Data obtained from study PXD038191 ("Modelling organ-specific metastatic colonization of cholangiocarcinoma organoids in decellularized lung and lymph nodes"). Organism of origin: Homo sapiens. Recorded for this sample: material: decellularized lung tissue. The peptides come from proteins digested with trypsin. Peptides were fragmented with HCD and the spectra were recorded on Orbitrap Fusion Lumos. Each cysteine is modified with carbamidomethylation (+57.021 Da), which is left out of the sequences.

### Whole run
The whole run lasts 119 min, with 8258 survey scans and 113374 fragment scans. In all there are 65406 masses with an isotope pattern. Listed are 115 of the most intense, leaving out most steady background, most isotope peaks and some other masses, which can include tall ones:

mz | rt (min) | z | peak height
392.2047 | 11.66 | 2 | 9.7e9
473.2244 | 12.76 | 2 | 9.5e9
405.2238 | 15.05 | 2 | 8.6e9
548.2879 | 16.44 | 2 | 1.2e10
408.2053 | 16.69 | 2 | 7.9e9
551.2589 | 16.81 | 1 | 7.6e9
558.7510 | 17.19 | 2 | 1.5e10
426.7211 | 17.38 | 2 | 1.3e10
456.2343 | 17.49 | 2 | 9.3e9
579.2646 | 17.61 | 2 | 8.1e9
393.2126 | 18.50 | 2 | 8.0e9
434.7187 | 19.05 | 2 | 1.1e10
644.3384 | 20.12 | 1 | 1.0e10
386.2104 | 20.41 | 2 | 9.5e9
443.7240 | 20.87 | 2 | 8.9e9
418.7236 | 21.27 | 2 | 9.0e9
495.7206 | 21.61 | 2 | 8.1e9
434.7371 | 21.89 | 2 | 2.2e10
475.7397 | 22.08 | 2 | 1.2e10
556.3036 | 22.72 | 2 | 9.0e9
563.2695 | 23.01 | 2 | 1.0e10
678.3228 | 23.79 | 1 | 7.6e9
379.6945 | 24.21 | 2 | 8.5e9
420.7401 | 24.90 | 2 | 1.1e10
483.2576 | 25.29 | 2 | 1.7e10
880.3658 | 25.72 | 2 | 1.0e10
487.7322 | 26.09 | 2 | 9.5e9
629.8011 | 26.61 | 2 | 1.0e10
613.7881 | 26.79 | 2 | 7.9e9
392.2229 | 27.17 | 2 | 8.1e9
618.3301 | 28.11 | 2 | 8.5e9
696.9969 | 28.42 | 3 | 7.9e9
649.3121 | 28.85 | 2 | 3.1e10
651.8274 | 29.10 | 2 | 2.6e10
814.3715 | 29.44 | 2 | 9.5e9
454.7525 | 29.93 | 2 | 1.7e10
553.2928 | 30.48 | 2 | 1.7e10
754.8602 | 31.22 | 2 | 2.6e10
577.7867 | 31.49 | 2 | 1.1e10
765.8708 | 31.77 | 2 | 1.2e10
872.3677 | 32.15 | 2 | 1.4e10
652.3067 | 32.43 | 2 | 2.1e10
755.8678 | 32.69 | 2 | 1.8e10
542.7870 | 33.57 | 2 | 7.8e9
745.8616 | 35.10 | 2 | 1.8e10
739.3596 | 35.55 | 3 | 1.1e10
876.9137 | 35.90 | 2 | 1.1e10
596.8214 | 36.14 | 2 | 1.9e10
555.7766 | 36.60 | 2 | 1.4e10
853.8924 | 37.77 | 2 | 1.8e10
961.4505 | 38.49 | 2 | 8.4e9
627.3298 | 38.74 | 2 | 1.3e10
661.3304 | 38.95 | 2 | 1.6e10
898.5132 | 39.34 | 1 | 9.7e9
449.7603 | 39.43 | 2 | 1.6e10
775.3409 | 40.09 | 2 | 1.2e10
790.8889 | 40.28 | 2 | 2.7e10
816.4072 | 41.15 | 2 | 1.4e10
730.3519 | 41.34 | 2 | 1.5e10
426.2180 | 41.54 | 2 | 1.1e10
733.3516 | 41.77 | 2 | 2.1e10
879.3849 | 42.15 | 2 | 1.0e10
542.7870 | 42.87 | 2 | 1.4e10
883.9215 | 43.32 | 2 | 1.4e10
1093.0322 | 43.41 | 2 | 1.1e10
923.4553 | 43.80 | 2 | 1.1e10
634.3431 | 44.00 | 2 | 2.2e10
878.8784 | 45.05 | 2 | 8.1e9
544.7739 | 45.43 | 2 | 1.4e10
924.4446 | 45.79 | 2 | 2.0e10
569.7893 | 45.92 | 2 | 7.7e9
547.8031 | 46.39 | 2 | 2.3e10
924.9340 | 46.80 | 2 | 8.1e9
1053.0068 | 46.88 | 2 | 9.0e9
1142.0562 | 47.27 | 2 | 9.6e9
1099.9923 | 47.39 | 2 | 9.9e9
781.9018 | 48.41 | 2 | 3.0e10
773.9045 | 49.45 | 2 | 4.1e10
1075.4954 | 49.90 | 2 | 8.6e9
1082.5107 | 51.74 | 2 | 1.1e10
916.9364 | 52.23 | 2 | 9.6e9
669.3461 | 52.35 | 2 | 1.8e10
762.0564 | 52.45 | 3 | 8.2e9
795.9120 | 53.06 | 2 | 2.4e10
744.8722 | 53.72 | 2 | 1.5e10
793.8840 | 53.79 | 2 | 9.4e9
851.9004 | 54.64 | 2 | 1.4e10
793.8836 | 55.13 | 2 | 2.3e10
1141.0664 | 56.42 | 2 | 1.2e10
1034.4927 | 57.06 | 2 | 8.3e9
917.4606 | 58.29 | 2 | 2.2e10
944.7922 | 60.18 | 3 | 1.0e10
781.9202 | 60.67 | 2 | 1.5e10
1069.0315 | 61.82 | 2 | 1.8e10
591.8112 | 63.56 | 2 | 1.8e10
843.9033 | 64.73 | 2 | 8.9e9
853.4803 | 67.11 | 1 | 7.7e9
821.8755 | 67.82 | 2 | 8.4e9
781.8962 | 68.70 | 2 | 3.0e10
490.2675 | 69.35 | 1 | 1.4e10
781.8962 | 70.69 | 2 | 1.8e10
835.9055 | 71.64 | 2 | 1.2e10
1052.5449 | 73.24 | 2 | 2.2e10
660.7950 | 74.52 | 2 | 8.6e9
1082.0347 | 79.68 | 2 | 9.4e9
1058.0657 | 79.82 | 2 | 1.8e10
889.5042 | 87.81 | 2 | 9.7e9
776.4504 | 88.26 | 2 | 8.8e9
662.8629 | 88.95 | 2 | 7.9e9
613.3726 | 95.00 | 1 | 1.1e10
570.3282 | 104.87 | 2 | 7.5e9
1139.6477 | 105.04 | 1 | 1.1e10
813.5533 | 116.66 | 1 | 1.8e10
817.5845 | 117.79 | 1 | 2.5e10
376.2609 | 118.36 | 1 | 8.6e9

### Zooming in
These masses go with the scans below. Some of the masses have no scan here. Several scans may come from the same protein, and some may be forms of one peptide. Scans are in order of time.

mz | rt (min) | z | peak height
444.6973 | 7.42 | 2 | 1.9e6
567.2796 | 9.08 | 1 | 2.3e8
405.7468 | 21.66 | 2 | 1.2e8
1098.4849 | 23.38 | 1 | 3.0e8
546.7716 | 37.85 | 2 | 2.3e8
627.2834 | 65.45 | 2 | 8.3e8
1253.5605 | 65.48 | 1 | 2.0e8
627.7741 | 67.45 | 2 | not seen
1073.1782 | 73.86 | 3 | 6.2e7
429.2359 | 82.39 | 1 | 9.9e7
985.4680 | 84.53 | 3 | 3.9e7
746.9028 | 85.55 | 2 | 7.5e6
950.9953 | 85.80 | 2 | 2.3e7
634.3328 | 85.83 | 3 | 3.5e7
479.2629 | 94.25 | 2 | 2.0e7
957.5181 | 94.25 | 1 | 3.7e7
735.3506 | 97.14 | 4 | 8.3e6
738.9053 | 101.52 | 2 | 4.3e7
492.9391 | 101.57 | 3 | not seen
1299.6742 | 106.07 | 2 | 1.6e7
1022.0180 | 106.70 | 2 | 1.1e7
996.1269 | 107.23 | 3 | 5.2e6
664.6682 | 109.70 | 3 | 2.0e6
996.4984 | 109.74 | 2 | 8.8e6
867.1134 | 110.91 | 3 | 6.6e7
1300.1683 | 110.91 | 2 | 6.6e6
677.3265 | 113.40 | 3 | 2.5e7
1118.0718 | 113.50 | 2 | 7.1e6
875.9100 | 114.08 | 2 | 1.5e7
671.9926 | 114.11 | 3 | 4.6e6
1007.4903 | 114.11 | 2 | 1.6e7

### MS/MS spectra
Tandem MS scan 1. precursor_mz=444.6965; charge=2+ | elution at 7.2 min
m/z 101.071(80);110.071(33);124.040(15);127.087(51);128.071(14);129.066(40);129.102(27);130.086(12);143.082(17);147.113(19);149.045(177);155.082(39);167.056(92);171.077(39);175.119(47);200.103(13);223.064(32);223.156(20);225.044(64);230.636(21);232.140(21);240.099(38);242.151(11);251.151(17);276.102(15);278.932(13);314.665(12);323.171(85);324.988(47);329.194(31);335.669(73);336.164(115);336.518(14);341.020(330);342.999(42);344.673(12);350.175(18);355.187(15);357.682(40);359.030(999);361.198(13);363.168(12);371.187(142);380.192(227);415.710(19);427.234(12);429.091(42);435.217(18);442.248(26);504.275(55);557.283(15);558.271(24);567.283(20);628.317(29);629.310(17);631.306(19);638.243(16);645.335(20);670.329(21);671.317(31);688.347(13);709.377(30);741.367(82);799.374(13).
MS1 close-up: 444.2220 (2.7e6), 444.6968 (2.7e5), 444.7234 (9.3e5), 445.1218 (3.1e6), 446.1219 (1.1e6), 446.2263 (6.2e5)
Peak labels: none made
Proposed peptide: no peptide assigned

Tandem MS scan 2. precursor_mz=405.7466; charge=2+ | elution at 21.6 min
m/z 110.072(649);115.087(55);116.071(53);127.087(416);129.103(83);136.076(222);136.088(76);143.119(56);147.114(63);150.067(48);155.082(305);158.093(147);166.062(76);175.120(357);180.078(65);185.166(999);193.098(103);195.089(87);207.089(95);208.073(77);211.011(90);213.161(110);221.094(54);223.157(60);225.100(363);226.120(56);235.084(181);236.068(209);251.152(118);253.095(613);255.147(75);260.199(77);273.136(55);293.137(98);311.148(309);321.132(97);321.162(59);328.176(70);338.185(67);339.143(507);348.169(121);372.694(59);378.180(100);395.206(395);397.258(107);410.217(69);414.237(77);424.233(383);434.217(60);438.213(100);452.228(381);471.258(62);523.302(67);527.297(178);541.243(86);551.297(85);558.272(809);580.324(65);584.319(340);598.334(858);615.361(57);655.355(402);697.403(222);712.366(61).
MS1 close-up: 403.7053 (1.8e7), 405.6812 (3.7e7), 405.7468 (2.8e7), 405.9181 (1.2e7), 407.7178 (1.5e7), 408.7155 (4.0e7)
Peak labels: y1 +K (147.114), y2 +L (260.199), y3 +H (397.258), y6 +GGS (598.334), y7 +V (697.403), b2 +LV (213.161), b5 +GGS (414.237), b6 +H (551.297), y1-H2O (129.103), y5-H2O (523.302), y6-H2O (580.324), a2 (185.166), int SHL (338.185), int GGSH (339.143), int GSHL (395.206), imm. H (110.072)
Proposed peptide: LVGGSHLK
Assignment confidence: 95%
Protein: Collagen alpha-1(VI) chain (COL6A1, P12109)

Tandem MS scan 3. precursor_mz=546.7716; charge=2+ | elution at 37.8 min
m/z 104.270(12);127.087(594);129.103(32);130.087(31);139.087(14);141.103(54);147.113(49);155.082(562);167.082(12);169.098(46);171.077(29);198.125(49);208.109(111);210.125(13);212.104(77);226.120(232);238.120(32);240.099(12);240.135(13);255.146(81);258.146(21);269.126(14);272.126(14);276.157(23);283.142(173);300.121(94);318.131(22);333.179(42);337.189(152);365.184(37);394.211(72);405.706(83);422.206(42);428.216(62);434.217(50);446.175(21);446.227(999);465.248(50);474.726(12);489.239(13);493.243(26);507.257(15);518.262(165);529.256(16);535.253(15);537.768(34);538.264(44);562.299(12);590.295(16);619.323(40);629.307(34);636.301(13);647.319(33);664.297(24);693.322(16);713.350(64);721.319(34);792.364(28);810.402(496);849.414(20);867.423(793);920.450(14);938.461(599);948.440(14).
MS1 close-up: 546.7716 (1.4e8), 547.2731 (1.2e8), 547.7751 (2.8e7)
Peak labels: y1 +K (147.113), y2 +E (276.157), y3 +G (333.179), y7 (713.350), y8 +P (810.402), y8++ (405.706), y9 +G (867.423), y9++ (434.217), b2 +QP (226.120), b3 +G (283.142), y1-H2O (129.103), y1-NH3 (130.087), y2-H2O (258.146), y9-H2O (849.414), b2-H2O (208.109), a2 (198.125), a3 (255.146), parent-H2O++ (537.768), parent-NH3++ (538.264), int PGPEGP (535.253)
Proposed peptide: QPGPEGPPGEK
Assignment confidence: 65%
Next best: QPGEPGPPGEK, probability 10%

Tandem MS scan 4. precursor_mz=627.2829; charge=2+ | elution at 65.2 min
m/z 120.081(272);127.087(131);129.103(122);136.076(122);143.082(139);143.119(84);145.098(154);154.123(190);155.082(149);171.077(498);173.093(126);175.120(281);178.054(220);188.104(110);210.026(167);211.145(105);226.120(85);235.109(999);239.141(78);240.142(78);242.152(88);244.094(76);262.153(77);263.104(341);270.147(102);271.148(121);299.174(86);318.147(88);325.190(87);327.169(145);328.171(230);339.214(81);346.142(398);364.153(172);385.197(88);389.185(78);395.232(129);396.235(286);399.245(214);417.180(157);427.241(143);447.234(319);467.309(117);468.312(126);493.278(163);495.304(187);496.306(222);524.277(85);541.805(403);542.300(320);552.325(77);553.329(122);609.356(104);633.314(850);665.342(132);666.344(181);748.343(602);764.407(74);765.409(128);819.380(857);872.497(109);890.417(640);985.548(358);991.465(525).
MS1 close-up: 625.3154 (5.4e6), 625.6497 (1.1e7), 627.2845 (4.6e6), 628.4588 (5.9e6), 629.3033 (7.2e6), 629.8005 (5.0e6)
Peak labels: y1 +R (175.120), y2 +S (262.153), y4 +GQ (447.234), y5 +W (633.314), y6 +D (748.343), y7 +A (819.380), y8 +A (890.417), y9 +T (991.465), b2 +N(deam)F (263.104), b3 +T (364.153), b3-H2O (346.142), b4-H2O (417.180), a2 (235.109), int AA (143.082), int TA-CO (145.098), int TA-H2O (155.082), int TA (173.093), imm. F (120.081)
Proposed peptide: N(deam)FTAADWGQSR
Assignment confidence: 98%
Protein: Collagen alpha-1(VI) chain (COL6A1, P12109)

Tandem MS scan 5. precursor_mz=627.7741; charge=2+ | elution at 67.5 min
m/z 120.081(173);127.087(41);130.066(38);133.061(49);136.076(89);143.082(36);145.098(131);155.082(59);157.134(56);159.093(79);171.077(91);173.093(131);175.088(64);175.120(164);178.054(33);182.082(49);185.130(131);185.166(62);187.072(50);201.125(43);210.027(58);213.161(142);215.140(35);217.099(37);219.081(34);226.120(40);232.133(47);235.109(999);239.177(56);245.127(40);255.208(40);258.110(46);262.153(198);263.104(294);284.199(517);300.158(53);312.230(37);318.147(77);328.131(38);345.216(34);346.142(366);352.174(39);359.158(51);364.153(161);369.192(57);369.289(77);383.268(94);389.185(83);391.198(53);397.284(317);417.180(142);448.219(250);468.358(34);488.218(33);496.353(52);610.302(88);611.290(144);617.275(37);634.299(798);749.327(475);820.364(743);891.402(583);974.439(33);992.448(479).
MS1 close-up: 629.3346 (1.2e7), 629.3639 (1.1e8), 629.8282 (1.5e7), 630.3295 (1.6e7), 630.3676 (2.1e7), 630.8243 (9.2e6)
Against scan 4, the neutral mass is about 0.98 Da heavier. The peaks in common include that scan's b2, b3, y1 and y2. Shifted by that mass: scan 4's y4 to 448.219, y5 to 634.299, y6 to 749.327, y7 to 820.364, y8 to 891.402.
Peak labels: y1 +R (175.120), y2 +S (262.153), y3 +Q(deam) (391.198), y4 +G (448.219), y5 +W (634.299), y6 +D (749.327), y7 +A (820.364), y8 +A (891.402), y9 +T (992.448), b2 +N(deam)F (263.104), b3 +T (364.153), y2-NH3 (245.127), y5-NH3 (617.275), y9-H2O (974.439), b3-H2O (346.142), b4-H2O (417.180), b5-H2O (488.218), a2 (235.109), int AA (143.082), int TA-CO (145.098), int TA-H2O (155.082), int TA (173.093), int AD (187.072), int AAD (258.110), int TAAD (359.158), imm. F (120.081), imm. W (159.093)
Proposed peptide: N(deam)FTAADWGQ(deam)SR
Assignment confidence: 98%
Protein: Collagen alpha-1(VI) chain (COL6A1, P12109)

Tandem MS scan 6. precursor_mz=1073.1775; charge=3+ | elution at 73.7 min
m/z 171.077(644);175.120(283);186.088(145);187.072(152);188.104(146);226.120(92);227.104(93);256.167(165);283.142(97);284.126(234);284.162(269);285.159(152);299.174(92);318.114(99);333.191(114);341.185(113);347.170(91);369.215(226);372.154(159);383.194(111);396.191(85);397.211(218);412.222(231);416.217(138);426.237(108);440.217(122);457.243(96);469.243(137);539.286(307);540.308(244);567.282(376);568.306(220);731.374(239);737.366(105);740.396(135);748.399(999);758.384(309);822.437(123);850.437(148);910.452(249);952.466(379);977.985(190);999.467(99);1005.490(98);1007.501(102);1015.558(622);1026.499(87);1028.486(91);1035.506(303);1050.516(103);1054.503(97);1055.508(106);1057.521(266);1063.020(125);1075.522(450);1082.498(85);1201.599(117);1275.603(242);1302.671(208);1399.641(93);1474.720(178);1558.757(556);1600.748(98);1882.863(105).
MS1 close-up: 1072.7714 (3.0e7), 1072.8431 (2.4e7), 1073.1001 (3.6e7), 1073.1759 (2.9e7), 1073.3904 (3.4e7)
Peak labels: y1 +R (175.120), b2 +EG (187.072), b3 +P (284.126), b4 +V (383.194), b5 +G (440.217), b6 +V (539.286), a5 (412.222)
Proposed peptide: EGPVGVPGDPGEAGPIGPKGYRGDEGPPGSEGAR picked at isotope +2
Assignment confidence: 60%
Protein: Collagen alpha-1(VI) chain (COL6A1, P12109), if the peptide is right

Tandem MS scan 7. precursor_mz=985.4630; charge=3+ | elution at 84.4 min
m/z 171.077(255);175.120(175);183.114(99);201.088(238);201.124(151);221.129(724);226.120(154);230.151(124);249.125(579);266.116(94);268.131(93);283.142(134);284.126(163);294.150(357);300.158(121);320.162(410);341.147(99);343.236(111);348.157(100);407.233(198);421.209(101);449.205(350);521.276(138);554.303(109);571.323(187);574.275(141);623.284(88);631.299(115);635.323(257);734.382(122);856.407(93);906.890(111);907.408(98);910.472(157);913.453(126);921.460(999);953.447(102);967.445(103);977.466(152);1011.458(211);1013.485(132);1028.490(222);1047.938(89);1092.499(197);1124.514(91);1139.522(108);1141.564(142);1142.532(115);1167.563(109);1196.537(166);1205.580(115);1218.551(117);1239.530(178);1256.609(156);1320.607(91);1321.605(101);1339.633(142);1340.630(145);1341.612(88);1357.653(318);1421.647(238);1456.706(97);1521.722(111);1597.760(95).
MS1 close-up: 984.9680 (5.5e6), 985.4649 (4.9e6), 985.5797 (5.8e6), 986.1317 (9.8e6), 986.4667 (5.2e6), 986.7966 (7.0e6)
Peak labels: y2 +M(ox)K (294.150), y3 +I (407.233), b3 +GPE (284.126), b4 +G (341.147), b7 +PQG (623.284), b11 (1011.458), b12 +Q (1139.522), b13 +G (1196.537), y2-CH4SO (230.151), y3-CH4SO (343.236), b3-H2O (266.116), b10-H2O (856.407)
Proposed peptide: GPEGPQGPPGHQGPP(ox)GPDECEILDIIM(ox)K
Assignment confidence: 30%
Protein: Collagen alpha-1(VI) chain (COL6A1, P12109), if the peptide is right

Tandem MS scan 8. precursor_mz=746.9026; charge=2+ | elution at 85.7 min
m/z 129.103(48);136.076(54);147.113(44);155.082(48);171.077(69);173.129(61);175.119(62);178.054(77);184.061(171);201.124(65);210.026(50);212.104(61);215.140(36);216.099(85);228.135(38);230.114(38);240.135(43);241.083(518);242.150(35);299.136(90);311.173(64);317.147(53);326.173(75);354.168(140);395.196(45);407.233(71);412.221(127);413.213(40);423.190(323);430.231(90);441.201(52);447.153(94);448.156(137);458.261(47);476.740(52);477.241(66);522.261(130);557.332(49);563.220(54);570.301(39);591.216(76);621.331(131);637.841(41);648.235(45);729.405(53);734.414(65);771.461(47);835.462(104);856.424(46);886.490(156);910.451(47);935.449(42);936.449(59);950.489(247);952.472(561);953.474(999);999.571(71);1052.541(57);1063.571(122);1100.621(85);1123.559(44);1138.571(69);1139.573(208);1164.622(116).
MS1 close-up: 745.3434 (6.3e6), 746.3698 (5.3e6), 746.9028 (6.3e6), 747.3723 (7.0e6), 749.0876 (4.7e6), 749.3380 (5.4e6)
Peak labels: y1 +K (147.113), y3 +M(ox)I (407.233), y4 +D (522.261), y5 +V (621.331), y6 +I (734.414), y7 +T (835.462), y8 +D (950.489), y9 +I (1063.571), y10 +T (1164.622), b2 +IS (201.124), b4 +QT (430.231), y1-H2O (129.103), y4-CH4SO (458.261), y5-CH4SO (557.332), y7-CH4SO (771.461), y8-CH4SO (886.490), y9-CH4SO (999.571), y10-CH4SO (1100.621), y11-H2O++ (637.841), b3-H2O (311.173), b4-H2O (412.221), a2 (173.129), int SQT-H2O (299.136), int SQT (317.147)
Proposed peptide: ISQTIDTIVDM(ox)IK
Assignment confidence: 99%
Protein: Collagen alpha-1(VI) chain (COL6A1, P12109)

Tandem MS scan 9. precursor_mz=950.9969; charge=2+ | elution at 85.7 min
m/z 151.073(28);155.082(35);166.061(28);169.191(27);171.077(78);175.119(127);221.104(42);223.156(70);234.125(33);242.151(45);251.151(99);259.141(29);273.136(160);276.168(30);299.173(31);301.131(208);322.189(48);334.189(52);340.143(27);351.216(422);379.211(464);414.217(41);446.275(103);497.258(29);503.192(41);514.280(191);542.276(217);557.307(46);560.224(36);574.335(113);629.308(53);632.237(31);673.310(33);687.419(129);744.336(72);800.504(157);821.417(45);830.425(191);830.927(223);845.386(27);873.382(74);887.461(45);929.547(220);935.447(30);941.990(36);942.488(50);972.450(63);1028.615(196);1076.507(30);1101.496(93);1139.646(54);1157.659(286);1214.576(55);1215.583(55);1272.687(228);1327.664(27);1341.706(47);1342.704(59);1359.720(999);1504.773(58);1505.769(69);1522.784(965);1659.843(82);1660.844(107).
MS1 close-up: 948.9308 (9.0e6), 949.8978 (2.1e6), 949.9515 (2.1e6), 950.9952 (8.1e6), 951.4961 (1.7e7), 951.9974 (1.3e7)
Peak labels: y1 +R (175.119), y2 +T (276.168), y4 +GL (446.275), y5 +Q (574.335), y6 +I (687.419), y7 +I (800.504), y8 +E (929.547), y9 +V (1028.615), y10 +E (1157.659), y11 +D (1272.687), y12 +S (1359.720), y13 +Y (1522.784), y14 +H (1659.843), y14++ (830.425), b3 +GAL (242.151), b4 +H (379.211), b5 +Y (542.276), b6 +S (629.308), b7 +D (744.336), b8 +E (873.382), b9 +V (972.450), b10 +E (1101.496), b11 +I (1214.576), b12 +I (1327.664), y2-NH3 (259.141), y5-NH3 (557.307), y10-H2O (1139.646), y12-H2O (1341.706), y12-NH3 (1342.704), y13-H2O (1504.773), y13-NH3 (1505.769), y14-H2O++ (821.417), a4 (351.216), a5 (514.280), a8 (845.386), parent-H2O++ (941.990), parent-NH3++ (942.488), int LH-CO (223.156), int LH (251.151), int HY-CO (273.136), int IQG (299.173), int HY (301.131), int ALH (322.189), int LHY (414.217), int HYSD (503.192), y14++ isotope (830.927), b11 isotope (1215.583), y14 isotope (1660.844)
Proposed peptide: GALHYSDEVEIIQGLTR
Assignment confidence: 99%
Protein: Collagen alpha-1(VI) chain (COL6A1, P12109)

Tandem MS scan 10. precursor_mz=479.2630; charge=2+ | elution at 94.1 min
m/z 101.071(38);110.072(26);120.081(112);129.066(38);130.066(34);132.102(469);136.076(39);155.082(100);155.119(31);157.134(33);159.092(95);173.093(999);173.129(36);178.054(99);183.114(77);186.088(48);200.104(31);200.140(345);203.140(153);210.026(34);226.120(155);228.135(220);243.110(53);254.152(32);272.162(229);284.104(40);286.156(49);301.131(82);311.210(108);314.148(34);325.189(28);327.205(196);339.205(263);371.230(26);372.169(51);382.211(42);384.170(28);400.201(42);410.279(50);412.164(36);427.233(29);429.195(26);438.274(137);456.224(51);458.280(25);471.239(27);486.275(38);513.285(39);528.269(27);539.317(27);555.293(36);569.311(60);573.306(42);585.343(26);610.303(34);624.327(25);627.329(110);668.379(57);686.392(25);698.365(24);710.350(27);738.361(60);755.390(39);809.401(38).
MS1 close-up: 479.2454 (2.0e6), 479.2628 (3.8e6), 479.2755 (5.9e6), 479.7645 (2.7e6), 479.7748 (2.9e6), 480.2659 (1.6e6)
Peak labels: y1 +L (132.102), y2 +A (203.140), b2 +NL (228.135), b3 +V (327.205), b4 +W (513.285), b5 +N (627.329), b6 +A (698.365), b7 +G (755.390), b5-NH3 (610.303), b7-NH3 (738.361), b8-NH3 (809.401), a2 (200.140), int AGA (200.104), int NAG (243.110), int NAGA (314.148), int WNA (372.169), int VWN (400.201), int VWNA (471.239), imm. W (159.092)
Proposed peptide: NLVWNAGAL
Assignment confidence: 99%
Protein: Collagen alpha-1(VI) chain (COL6A1, P12109)

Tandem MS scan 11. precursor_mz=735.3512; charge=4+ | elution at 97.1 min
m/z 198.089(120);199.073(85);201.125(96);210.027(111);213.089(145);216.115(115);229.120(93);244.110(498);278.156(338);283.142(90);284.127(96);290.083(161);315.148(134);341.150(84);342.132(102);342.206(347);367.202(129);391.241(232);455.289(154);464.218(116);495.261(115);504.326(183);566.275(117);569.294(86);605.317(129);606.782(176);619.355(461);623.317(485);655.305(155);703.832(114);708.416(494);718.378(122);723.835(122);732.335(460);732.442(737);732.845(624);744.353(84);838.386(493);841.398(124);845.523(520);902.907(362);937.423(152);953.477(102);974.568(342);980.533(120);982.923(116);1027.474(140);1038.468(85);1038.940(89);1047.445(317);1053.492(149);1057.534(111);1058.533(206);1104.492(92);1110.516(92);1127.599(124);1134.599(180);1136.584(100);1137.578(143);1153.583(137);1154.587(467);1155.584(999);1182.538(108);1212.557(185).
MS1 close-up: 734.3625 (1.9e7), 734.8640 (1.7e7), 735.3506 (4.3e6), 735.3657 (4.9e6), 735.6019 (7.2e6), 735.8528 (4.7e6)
Peak labels: y2 +MK (278.156), y3 +I (391.241), y4 +I (504.326), y5 +D (619.355), y6 +L (732.442), y7 +I (845.523), y8 +E (974.568), y9 +C (1134.599), b3 +GPE (284.127), b4 +G (341.150), b11 (1027.474), b13 +QG (1212.557), b13++ (606.782), b14++ +P (655.305), b15++ +P (703.832), b18++ +GPD (838.386), b19++ +E (902.907), b20++ +C (982.923), b21++ +E (1047.445), y10-H2O++ (623.317), b16-NH3++ (723.835), b21-NH3++ (1038.940), int LD-CO (201.125), int PD (213.089), int LD (229.120), int GPQ (283.142), int EC (290.083), int PDE (342.132), int ILD (342.206), int ILDI (455.289), int PPGPD (464.218)
Proposed peptide: GPEGPQGPP(ox)GHQGPPGPDECEILDIIMK
Assignment confidence: 65%
Protein: Collagen alpha-1(VI) chain (COL6A1, P12109), if the peptide is right

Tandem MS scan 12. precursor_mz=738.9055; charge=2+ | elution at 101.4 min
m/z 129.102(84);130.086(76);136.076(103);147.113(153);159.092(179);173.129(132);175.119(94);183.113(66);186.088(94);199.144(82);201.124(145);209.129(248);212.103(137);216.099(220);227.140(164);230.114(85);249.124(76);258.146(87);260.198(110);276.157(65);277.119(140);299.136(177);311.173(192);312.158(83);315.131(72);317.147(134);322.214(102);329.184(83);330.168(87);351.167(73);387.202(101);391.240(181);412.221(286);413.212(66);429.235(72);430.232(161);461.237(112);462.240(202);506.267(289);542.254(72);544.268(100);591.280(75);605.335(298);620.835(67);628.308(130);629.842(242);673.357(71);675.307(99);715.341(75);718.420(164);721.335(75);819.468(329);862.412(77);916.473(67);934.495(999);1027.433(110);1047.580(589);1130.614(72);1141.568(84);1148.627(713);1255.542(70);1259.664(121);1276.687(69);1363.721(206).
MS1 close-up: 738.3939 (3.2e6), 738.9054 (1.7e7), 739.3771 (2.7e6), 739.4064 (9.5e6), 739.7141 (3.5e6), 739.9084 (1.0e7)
Relative to scan 8, the neutral mass is about 15.99 Da lighter. Shared peaks include scan 8's b2, b4 and y1. Shifted by that mass: scan 8's y3 to 391.240, y4 to 506.267, y5 to 605.335, y6 to 718.420, y7 to 819.468.
Peak labels: y1 +K (147.113), y2 +I (260.198), y3 +M (391.240), y4 +D (506.267), y5 +V (605.335), y6 +I (718.420), y7 +T (819.468), y8 +D (934.495), y9 +I (1047.580), y10 +T (1148.627), y11 +Q (1276.687), y12 +S (1363.721), b2 +IS (201.124), b3 +Q (329.184), b4 +T (430.232), y1-H2O (129.102), y1-NH3 (130.086), y10-H2O (1130.614), y11-NH3 (1259.664), y11-H2O++ (629.842), y12-H2O++ (673.357), b2-H2O (183.113), b3-H2O (311.173), b3-NH3 (312.158), b4-H2O (412.221), a2 (173.129), int QT-H2O (212.103), int SQ (216.099), int QT (230.114), int SQT-H2O (299.136), int SQT (317.147), int TID (330.168), int DTIV (429.235)
Proposed peptide: ISQTIDTIVDMIK
Assignment confidence: 99%
Protein: Collagen alpha-1(VI) chain (COL6A1, P12109)

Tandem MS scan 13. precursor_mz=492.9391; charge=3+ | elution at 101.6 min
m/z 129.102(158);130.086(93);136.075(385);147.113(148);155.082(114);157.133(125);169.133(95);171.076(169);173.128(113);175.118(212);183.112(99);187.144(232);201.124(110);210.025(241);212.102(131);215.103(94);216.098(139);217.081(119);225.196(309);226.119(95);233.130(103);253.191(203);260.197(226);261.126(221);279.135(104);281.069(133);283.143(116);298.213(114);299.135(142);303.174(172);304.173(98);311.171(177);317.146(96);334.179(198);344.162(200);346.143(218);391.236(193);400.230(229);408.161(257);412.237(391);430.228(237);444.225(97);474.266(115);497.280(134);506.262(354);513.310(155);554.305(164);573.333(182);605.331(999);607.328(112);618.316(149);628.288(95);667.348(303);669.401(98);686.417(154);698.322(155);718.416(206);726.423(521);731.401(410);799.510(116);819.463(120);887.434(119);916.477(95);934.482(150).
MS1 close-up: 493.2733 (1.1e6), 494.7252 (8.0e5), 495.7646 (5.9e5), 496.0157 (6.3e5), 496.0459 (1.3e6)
Same neutral mass as scan 12, at another charge and at about the same time. The peaks in common include that scan's y1, y2, y3, y4, y5, y6, y7 and y8.
Peak labels: y1 +K (147.113), y2 +I (260.197), y3 +M (391.236), y4 +D (506.262), y5 +V (605.331), y6 +I (718.416), y7 +T (819.463), y8 +D (934.482), b2 +IS (201.124), b4 +QT (430.228), y1-H2O (129.102), y1-NH3 (130.086), y8-H2O (916.477), b2-H2O (183.112), b3-H2O (311.171), a2 (173.128), int SQT-H2O (299.135), int SQT (317.146), int VDM (346.143)
Proposed peptide: ISQTIDTIVDMIK
Assignment confidence: 99%
Protein: Collagen alpha-1(VI) chain (COL6A1, P12109)

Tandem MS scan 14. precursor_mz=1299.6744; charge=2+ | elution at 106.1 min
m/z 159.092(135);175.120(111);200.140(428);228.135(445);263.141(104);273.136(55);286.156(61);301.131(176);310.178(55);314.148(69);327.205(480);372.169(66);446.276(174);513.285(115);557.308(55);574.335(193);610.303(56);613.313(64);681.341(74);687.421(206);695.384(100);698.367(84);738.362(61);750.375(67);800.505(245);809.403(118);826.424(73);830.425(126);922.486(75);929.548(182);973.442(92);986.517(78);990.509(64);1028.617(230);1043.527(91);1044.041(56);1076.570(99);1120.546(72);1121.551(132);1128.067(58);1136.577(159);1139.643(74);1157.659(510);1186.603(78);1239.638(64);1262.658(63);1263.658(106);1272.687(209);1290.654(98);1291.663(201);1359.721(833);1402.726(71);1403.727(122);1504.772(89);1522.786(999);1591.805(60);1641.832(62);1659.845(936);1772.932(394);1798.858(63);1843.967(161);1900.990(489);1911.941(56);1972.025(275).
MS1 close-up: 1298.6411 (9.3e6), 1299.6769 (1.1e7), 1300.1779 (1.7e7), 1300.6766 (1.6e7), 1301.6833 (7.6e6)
Against scan 9, this peptide measures about 697.36 Da heavier. Recurring here: scan 9's y8, y9, y10, y11, y12, y13, y14 and y14++. Moved by the same mass: that scan's b4 to 1076.570 (b10 here), b5 to 1239.638 (b11 here), b10 to 1798.858 (b16 here), b11 to 1911.941 (b17 here).
Peak labels: y1 +R (175.120), y4 +GLT (446.276), y5 +Q (574.335), y6 +I (687.421), y7 +I (800.505), y8 +E (929.548), y9 +V (1028.617), y10 +E (1157.659), y11 +D (1272.687), y12 +S (1359.721), y13 +Y (1522.786), y14 +H (1659.845), y14++ (830.425), y15 +L (1772.932), y16 +A (1843.967), y16++ (922.486), y17 +G (1900.990), y18 +A (1972.025), y18++ (986.517), y20++ +WN (1136.577), b2 +NL (228.135), b3 +V (327.205), b4 +W (513.285), b6 +NA (698.367), b8 +GA (826.424), b10 +LH (1076.570), b11 +Y (1239.638), b16 (1798.858), b17 +I (1911.941), y5-NH3 (557.308), y10-H2O (1139.643), y13-H2O (1504.772), y14-H2O (1641.832), y20-NH3++ (1128.067), b3-NH3 (310.178), b5-NH3 (610.303), b6-NH3 (681.341), b7-NH3 (738.362), b8-NH3 (809.403), a2 (200.140), int WN-CO (273.136), int VW (286.156), int WN (301.131), int NAGA (314.148), int WNA (372.169), imm. W (159.092)
Proposed peptide: NLVWNAGALHYSDEVEIIQGLTR
Assignment confidence: 99%
Protein: Collagen alpha-1(VI) chain (COL6A1, P12109)

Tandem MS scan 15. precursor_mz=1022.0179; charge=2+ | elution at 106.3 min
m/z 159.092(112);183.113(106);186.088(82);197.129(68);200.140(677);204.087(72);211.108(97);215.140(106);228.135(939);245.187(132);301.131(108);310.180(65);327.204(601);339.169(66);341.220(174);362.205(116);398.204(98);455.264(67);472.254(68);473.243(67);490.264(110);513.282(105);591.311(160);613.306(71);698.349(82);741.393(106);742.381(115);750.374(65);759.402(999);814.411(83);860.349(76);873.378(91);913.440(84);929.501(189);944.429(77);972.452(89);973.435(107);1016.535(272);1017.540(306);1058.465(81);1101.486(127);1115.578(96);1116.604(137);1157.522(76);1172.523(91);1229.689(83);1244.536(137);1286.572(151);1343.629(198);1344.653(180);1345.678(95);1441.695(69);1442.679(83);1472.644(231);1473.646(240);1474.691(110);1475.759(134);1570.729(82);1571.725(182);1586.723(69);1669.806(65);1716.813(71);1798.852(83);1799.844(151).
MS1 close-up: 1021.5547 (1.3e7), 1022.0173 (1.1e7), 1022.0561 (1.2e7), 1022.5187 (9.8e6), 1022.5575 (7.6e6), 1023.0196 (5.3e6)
Relative to scan 14, the neutral mass is about 555.31 Da lighter. Recurring here: that scan's b2, b3, b4 and b16. Shifted by that mass: scan 14's y7 to 245.187 (y2 here), y17 to 1345.678 (y12 here).
Peak labels: y2 +II (245.187), y12 (1345.678), y15 +WNA (1716.813), b2 +NL (228.135), b3 +V (327.204), b4 +W (513.282), b13 (1441.695), b14 +E (1570.729), b15 +V (1669.806), b16 +E (1798.852), b2-NH3 (211.108), b3-NH3 (310.180), a2 (200.140), imm. W (159.092), b16 isotope (1799.844)
Proposed peptide: NLVWNAGALHYSDEVEII
Assignment confidence: 85%
Protein: Collagen alpha-1(VI) chain (COL6A1, P12109)

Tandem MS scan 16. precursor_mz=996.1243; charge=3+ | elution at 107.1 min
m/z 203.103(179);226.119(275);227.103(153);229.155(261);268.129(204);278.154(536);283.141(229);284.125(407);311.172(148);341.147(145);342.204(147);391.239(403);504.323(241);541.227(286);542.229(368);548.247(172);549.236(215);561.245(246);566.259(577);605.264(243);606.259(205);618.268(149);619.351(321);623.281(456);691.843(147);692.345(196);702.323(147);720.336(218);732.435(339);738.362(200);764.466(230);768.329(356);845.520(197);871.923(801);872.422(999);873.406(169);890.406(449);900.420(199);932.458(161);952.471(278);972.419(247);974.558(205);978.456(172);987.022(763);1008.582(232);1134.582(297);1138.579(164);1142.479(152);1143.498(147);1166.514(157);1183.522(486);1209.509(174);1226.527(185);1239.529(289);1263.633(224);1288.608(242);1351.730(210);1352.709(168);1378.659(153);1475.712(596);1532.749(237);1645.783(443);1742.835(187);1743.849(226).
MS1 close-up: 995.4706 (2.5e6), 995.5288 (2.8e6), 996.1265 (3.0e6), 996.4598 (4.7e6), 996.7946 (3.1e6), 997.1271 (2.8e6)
Peak labels: none made
Proposed peptide: unknown

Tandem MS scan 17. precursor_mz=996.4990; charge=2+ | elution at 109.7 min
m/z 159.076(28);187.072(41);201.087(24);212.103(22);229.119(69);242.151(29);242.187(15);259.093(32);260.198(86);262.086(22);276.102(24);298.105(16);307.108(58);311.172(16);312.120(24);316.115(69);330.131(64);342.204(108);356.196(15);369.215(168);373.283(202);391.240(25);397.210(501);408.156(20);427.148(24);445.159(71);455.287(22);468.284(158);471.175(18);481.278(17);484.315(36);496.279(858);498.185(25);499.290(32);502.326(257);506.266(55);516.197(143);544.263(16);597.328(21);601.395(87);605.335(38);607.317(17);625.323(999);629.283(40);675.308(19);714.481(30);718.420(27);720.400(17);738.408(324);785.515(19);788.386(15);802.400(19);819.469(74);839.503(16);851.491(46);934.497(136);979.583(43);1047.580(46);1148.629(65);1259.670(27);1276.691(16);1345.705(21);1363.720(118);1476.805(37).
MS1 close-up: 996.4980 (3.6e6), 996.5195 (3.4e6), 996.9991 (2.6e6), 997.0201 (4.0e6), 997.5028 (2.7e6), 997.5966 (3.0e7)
Against scan 12, the neutral mass is about 515.19 Da heavier. Shared peaks include scan 12's y5, y6, y7, y8, y9, y10, y11 and y12.
Peak labels: y2 +IK (260.198), y3 +M (391.240), y4 +D (506.266), y5 +V (605.335), y6 +I (718.420), y7 +T (819.469), y8 +D (934.497), y9 +I (1047.580), y10 +T (1148.629), y11 +Q (1276.691), y12 +S (1363.720), y13 +I (1476.805), b2 +DA (187.072), b3 +E (316.115), b4 +E (445.159), b5 +A (516.197), b6 +I (629.283), y2-H2O (242.187), y11-NH3 (1259.670), y12-H2O (1345.705), b3-H2O (298.105), b4-H2O (427.148), b5-H2O (498.185), a2 (159.076), int AEE-H2O (312.120), int AEE (330.131)
Proposed peptide: DAEEAISQTIDTIVDMIK
Assignment confidence: 99%
Protein: Collagen alpha-1(VI) chain (COL6A1, P12109)

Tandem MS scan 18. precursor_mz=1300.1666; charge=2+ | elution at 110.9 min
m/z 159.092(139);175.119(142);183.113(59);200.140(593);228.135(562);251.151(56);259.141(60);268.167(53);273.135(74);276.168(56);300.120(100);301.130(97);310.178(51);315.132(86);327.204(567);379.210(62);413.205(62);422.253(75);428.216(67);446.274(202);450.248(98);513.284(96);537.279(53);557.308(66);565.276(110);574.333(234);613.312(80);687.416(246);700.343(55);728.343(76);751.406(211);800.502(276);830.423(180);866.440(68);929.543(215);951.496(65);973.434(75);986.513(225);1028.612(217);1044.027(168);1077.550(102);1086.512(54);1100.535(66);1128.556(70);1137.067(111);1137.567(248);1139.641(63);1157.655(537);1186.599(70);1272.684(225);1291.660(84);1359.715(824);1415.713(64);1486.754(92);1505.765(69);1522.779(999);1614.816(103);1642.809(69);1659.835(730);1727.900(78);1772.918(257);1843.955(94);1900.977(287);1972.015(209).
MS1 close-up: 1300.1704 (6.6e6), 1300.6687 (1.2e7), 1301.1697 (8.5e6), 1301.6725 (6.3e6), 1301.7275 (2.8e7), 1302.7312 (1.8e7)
Against scan 14, this peptide measures about 0.98 Da heavier. Recurring here: scan 14's y13, y14, y14++, y15, y16, y17, y18 and y18++. Moved by the same mass, divided by the ion's charge: scan 14's b10 to 1077.550, y20++ to 1137.067.
Peak labels: y1 +R (175.119), y2 +T (276.168), y4 +GL (446.274), y5 +Q (574.333), y6 +I (687.416), y7 +I (800.502), y8 +E (929.543), y9 +V (1028.612), y10 +E (1157.655), y11 +D (1272.684), y12 +S (1359.715), y13 +Y (1522.779), y14 +H (1659.835), y14++ (830.423), y15 +L (1772.918), y16 +A (1843.955), y17 +G (1900.977), y18 +A (1972.015), y18++ (986.513), y19++ +N(deam) (1044.027), y20++ +W (1137.067), y21++ +V (1186.599), b2 +NL (228.135), b3 +V (327.204), b4 +W (513.284), b10 (1077.550), y2-NH3 (259.141), y5-NH3 (557.308), y10-H2O (1139.641), y13-NH3 (1505.765), y14-NH3 (1642.809), y20-NH3++ (1128.556), b3-NH3 (310.178), a2 (200.140), parent-NH3++ (1291.660), int LH (251.151), int HY-CO (273.135), int HY (301.130), int N(deam)AGA (315.132), int GALH (379.210), imm. W (159.092), y20++ isotope (1137.567)
Proposed peptide: NLVWN(deam)AGALHYSDEVEIIQGLTR
Assignment confidence: 99%
Protein: Collagen alpha-1(VI) chain (COL6A1, P12109)

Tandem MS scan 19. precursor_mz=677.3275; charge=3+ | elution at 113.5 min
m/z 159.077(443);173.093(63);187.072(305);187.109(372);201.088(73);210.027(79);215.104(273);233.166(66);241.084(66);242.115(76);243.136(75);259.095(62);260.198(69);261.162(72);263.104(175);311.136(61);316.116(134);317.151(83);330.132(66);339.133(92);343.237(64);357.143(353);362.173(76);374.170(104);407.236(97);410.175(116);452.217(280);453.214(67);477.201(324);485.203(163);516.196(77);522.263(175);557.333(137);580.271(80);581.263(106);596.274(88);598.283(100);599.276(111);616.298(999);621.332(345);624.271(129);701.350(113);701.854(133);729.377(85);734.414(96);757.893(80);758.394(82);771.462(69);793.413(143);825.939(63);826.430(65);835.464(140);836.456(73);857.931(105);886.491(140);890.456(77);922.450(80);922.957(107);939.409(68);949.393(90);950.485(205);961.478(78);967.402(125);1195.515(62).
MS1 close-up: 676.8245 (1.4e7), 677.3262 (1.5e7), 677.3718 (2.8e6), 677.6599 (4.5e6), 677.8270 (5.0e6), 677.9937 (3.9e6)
Peak labels: none made
Proposed peptide: not identified

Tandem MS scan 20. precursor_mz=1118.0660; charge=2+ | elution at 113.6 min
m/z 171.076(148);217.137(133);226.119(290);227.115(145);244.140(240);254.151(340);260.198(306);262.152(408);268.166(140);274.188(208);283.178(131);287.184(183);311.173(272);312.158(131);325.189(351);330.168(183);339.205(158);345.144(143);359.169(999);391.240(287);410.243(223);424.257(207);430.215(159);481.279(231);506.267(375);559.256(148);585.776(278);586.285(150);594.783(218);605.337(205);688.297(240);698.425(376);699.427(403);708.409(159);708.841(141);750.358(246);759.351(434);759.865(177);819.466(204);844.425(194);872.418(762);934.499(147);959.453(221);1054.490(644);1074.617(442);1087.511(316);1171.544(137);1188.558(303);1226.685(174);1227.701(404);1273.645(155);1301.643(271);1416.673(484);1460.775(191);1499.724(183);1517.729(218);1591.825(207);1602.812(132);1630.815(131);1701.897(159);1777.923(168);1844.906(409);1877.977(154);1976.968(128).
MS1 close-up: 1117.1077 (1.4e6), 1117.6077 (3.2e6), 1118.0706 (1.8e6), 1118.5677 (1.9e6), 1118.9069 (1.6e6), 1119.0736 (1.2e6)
Against scan 17, this peptide measures about 243.13 Da heavier. Shared peaks include scan 17's y2, y3, y4, y5, y7 and y8. Moved by the same mass: that scan's b2 to 430.215 (b4 here), b3 to 559.256 (b5 here), b4 to 688.297 (b6 here), b6 to 872.418 (b8 here).
Peak labels: y2 +IK (260.198), y3 +M (391.240), y4 +D (506.267), y5 +V (605.337), y7 +TI (819.466), y8 +D (934.499), b2 +SR (244.140), b3 +D (359.169), b4 +A (430.215), b5 +E (559.256), b6 +E (688.297), b8 +AI (872.418), b9 +S (959.453), b10 +Q (1087.511), b11 +T (1188.558), b11++ (594.783), b12 +I (1301.643), b13 +D (1416.673), b13++ (708.841), b14 +T (1517.729), b15 +I (1630.815), b17 +VD (1844.906), b2-NH3 (227.115), b11-NH3 (1171.544), b11-H2O++ (585.776), b14-H2O (1499.724), b14-H2O++ (750.358), a8 (844.425), a12 (1273.645), a15 (1602.812), int TID-H2O (312.158), int TID (330.168)
Proposed peptide: SRDAEEAISQTIDTIVDMIK
Assignment confidence: 99%
Protein: Collagen alpha-1(VI) chain (COL6A1, P12109)

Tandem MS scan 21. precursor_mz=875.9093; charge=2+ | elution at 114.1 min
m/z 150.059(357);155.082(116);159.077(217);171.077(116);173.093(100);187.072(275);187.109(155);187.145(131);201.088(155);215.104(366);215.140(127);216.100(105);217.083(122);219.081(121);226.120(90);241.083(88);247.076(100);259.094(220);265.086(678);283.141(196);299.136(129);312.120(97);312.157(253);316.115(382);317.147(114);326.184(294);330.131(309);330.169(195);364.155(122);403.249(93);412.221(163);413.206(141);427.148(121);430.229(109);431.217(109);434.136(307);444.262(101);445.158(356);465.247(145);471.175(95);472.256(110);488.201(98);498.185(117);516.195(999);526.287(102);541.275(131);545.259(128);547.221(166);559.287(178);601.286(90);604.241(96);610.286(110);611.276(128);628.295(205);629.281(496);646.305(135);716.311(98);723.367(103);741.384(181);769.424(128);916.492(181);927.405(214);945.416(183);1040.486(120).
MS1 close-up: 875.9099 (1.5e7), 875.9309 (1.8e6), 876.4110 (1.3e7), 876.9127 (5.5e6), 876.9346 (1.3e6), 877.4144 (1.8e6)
Relative to scan 17, the neutral mass is about 241.18 Da lighter. Recurring here: that scan's b2, b3, b4, b5 and b6. Shifted by that mass: that scan's y3 to 150.059 (y1 here), y4 to 265.086 (y2 here), y5 to 364.155 (y3 here).
Peak labels: y1 +M (150.059), y2 +D (265.086), y3 +V (364.155), b2 +DA (187.072), b3 +E (316.115), b4 +E (445.158), b5 +A (516.195), b6 +I (629.281), b7 +S (716.311), b9 +QT (945.416), y2-H2O (247.076), b4-H2O (427.148), b5-H2O (498.185), b6-H2O (611.276), b9-H2O (927.405), b10-H2O (1040.486), a2 (159.077), a5 (488.201), a6 (601.286), int AE-CO (173.093), int VD-CO (187.109), int TI-CO (187.145), int AE (201.088), int VD (215.104), int TI (215.140), int SQ (216.100), int DT (217.083), int EE-H2O (241.083), int EE (259.094), int SQT-H2O (299.136), int AEE-H2O (312.120), int TID-H2O (312.157), int SQT (317.147), int AEE (330.131), int TID (330.169), int ISQT (430.229), int TIDT (431.217)
Proposed peptide: DAEEAISQTIDTIVDM
Assignment confidence: 99%
Protein: Collagen alpha-1(VI) chain (COL6A1, P12109)

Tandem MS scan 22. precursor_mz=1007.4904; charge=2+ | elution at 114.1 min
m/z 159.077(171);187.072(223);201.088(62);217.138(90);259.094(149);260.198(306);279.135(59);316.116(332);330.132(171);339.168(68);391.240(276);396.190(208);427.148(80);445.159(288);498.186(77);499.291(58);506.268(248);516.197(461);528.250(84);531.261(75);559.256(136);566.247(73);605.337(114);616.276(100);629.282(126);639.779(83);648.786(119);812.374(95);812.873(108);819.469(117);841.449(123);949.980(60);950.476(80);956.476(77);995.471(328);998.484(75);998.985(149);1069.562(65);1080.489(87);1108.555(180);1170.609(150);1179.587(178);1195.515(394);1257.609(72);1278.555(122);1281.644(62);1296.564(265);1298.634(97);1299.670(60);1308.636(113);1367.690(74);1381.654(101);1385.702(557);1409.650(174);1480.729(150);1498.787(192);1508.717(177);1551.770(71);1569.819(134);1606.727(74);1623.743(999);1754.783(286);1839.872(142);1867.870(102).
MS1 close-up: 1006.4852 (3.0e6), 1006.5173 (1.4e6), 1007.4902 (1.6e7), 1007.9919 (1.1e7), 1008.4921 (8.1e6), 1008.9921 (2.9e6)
Relative to scan 17, this peptide measures about 21.98 Da heavier. Shared peaks include scan 17's b4, b5, b6, y2, y3, y4, y5 and y7. Shifted by that mass: that scan's y8 to 956.476, y9 to 1069.562, y10 to 1170.609, y12 to 1385.702, y13 to 1498.787.
Peak labels: y2 +IK (260.198), y3 +M (391.240), y4 +D (506.268), y5 +V (605.337), y7 +TI (819.469), y8 +D(na) (956.476), y9 +I (1069.562), y10 +T (1170.609), y12 +SQ (1385.702), y13 +I (1498.787), y14 +A (1569.819), y17++ +AEE (949.980), b2 +DA (187.072), b3 +E (316.116), b4 +E (445.159), b5 +A (516.197), b6 +I (629.282), b11 (1195.515), b12 +T (1296.564), b13 +I (1409.650), b14 +V (1508.717), b15 +D (1623.743), b16 +M (1754.783), b17 +I (1867.870), y11-NH3 (1281.644), y12-H2O (1367.690), b4-H2O (427.148), b5-H2O (498.186), b12-H2O (1278.555), b15-NH3 (1606.727), a2 (159.077), a13 (1381.654), a14 (1480.729), a17 (1839.872), parent-H2O++ (998.484), parent-NH3++ (998.985), int AE (201.088), int EE (259.094), int AEE (330.132), y17++ isotope (950.476)
Proposed peptide: DAEEAISQTIDTIVDMIK with a sodium ion in place of a proton (+21.982 Da) (unlocalised)
Assignment confidence: 90%
Protein: Collagen alpha-1(VI) chain (COL6A1, P12109)

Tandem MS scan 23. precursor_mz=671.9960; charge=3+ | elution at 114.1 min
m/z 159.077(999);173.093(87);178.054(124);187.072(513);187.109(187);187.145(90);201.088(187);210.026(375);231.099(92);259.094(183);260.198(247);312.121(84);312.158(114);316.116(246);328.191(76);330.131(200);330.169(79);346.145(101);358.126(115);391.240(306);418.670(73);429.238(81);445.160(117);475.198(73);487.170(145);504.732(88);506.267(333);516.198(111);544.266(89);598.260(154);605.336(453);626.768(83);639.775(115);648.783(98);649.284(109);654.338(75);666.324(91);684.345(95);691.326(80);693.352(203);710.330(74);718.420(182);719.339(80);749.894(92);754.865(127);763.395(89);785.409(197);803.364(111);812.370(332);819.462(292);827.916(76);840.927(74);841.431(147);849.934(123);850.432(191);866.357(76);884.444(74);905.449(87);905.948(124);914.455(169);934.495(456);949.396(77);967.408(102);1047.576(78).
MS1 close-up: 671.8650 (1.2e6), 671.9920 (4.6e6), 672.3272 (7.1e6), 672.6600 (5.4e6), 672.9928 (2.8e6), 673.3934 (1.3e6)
Peak labels: none made
Proposed peptide: none found

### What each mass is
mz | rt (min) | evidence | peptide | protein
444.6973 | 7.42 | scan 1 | unassigned | -
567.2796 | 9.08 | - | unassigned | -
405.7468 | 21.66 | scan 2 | LVGGSHLK | COL6A1
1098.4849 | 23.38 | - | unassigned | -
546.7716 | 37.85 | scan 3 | QPGPEGPPGEK (uncertain) | -
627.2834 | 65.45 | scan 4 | N(deam)FTAADWGQSR | COL6A1
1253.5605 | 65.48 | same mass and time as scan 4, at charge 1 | N(deam)FTAADWGQSR | COL6A1
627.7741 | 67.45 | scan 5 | N(deam)FTAADWGQ(deam)SR | COL6A1
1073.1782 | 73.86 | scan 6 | EGPVGVPGDPGEAGPIGPKGYRGDEGPPGSEGAR picked at isotope +2 (uncertain) | COL6A1, if the peptide is right
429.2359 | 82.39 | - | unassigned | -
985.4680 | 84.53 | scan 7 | GPEGPQGPPGHQGPP(ox)GPDECEILDIIM(ox)K (only a guess) | COL6A1, if the peptide is right
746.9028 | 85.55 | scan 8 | ISQTIDTIVDM(ox)IK | COL6A1
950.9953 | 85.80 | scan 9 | GALHYSDEVEIIQGLTR | COL6A1
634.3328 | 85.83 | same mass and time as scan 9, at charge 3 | GALHYSDEVEIIQGLTR | COL6A1
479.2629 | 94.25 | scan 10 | NLVWNAGAL | COL6A1
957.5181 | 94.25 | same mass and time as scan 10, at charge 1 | NLVWNAGAL | COL6A1
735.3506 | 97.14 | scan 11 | GPEGPQGPP(ox)GHQGPPGPDECEILDIIMK (uncertain) | COL6A1, if the peptide is right
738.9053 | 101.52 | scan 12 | ISQTIDTIVDMIK | COL6A1
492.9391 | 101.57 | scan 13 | ISQTIDTIVDMIK | COL6A1
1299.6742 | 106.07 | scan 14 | NLVWNAGALHYSDEVEIIQGLTR | COL6A1
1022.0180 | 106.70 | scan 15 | NLVWNAGALHYSDEVEII | COL6A1
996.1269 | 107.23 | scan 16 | unassigned | -
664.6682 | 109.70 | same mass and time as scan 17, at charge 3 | DAEEAISQTIDTIVDMIK | COL6A1
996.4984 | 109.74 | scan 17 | DAEEAISQTIDTIVDMIK | COL6A1
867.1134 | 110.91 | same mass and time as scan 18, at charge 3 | NLVWN(deam)AGALHYSDEVEIIQGLTR | COL6A1
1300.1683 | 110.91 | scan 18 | NLVWN(deam)AGALHYSDEVEIIQGLTR | COL6A1
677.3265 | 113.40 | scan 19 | unassigned | -
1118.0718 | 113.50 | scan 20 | SRDAEEAISQTIDTIVDMIK | COL6A1
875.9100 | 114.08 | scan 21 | DAEEAISQTIDTIVDM | COL6A1
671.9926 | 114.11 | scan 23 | unassigned | -
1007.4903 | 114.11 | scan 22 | DAEEAISQTIDTIVDMIK + a sodium ion in place of a proton (+21.982 Da) (site open) | COL6A1

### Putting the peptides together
- Scans 2, 4, 5, 8, 9, 10, 12, 13, 14, 15, 17, 18, 20, 21 and 22: 10 peptides of Collagen alpha-1(VI) chain (COL6A1, P12109). These scans cover residues 83-105, 141-148 and 212-240 of its 1028 residues. Scans 6, 7 and 11 may belong here too.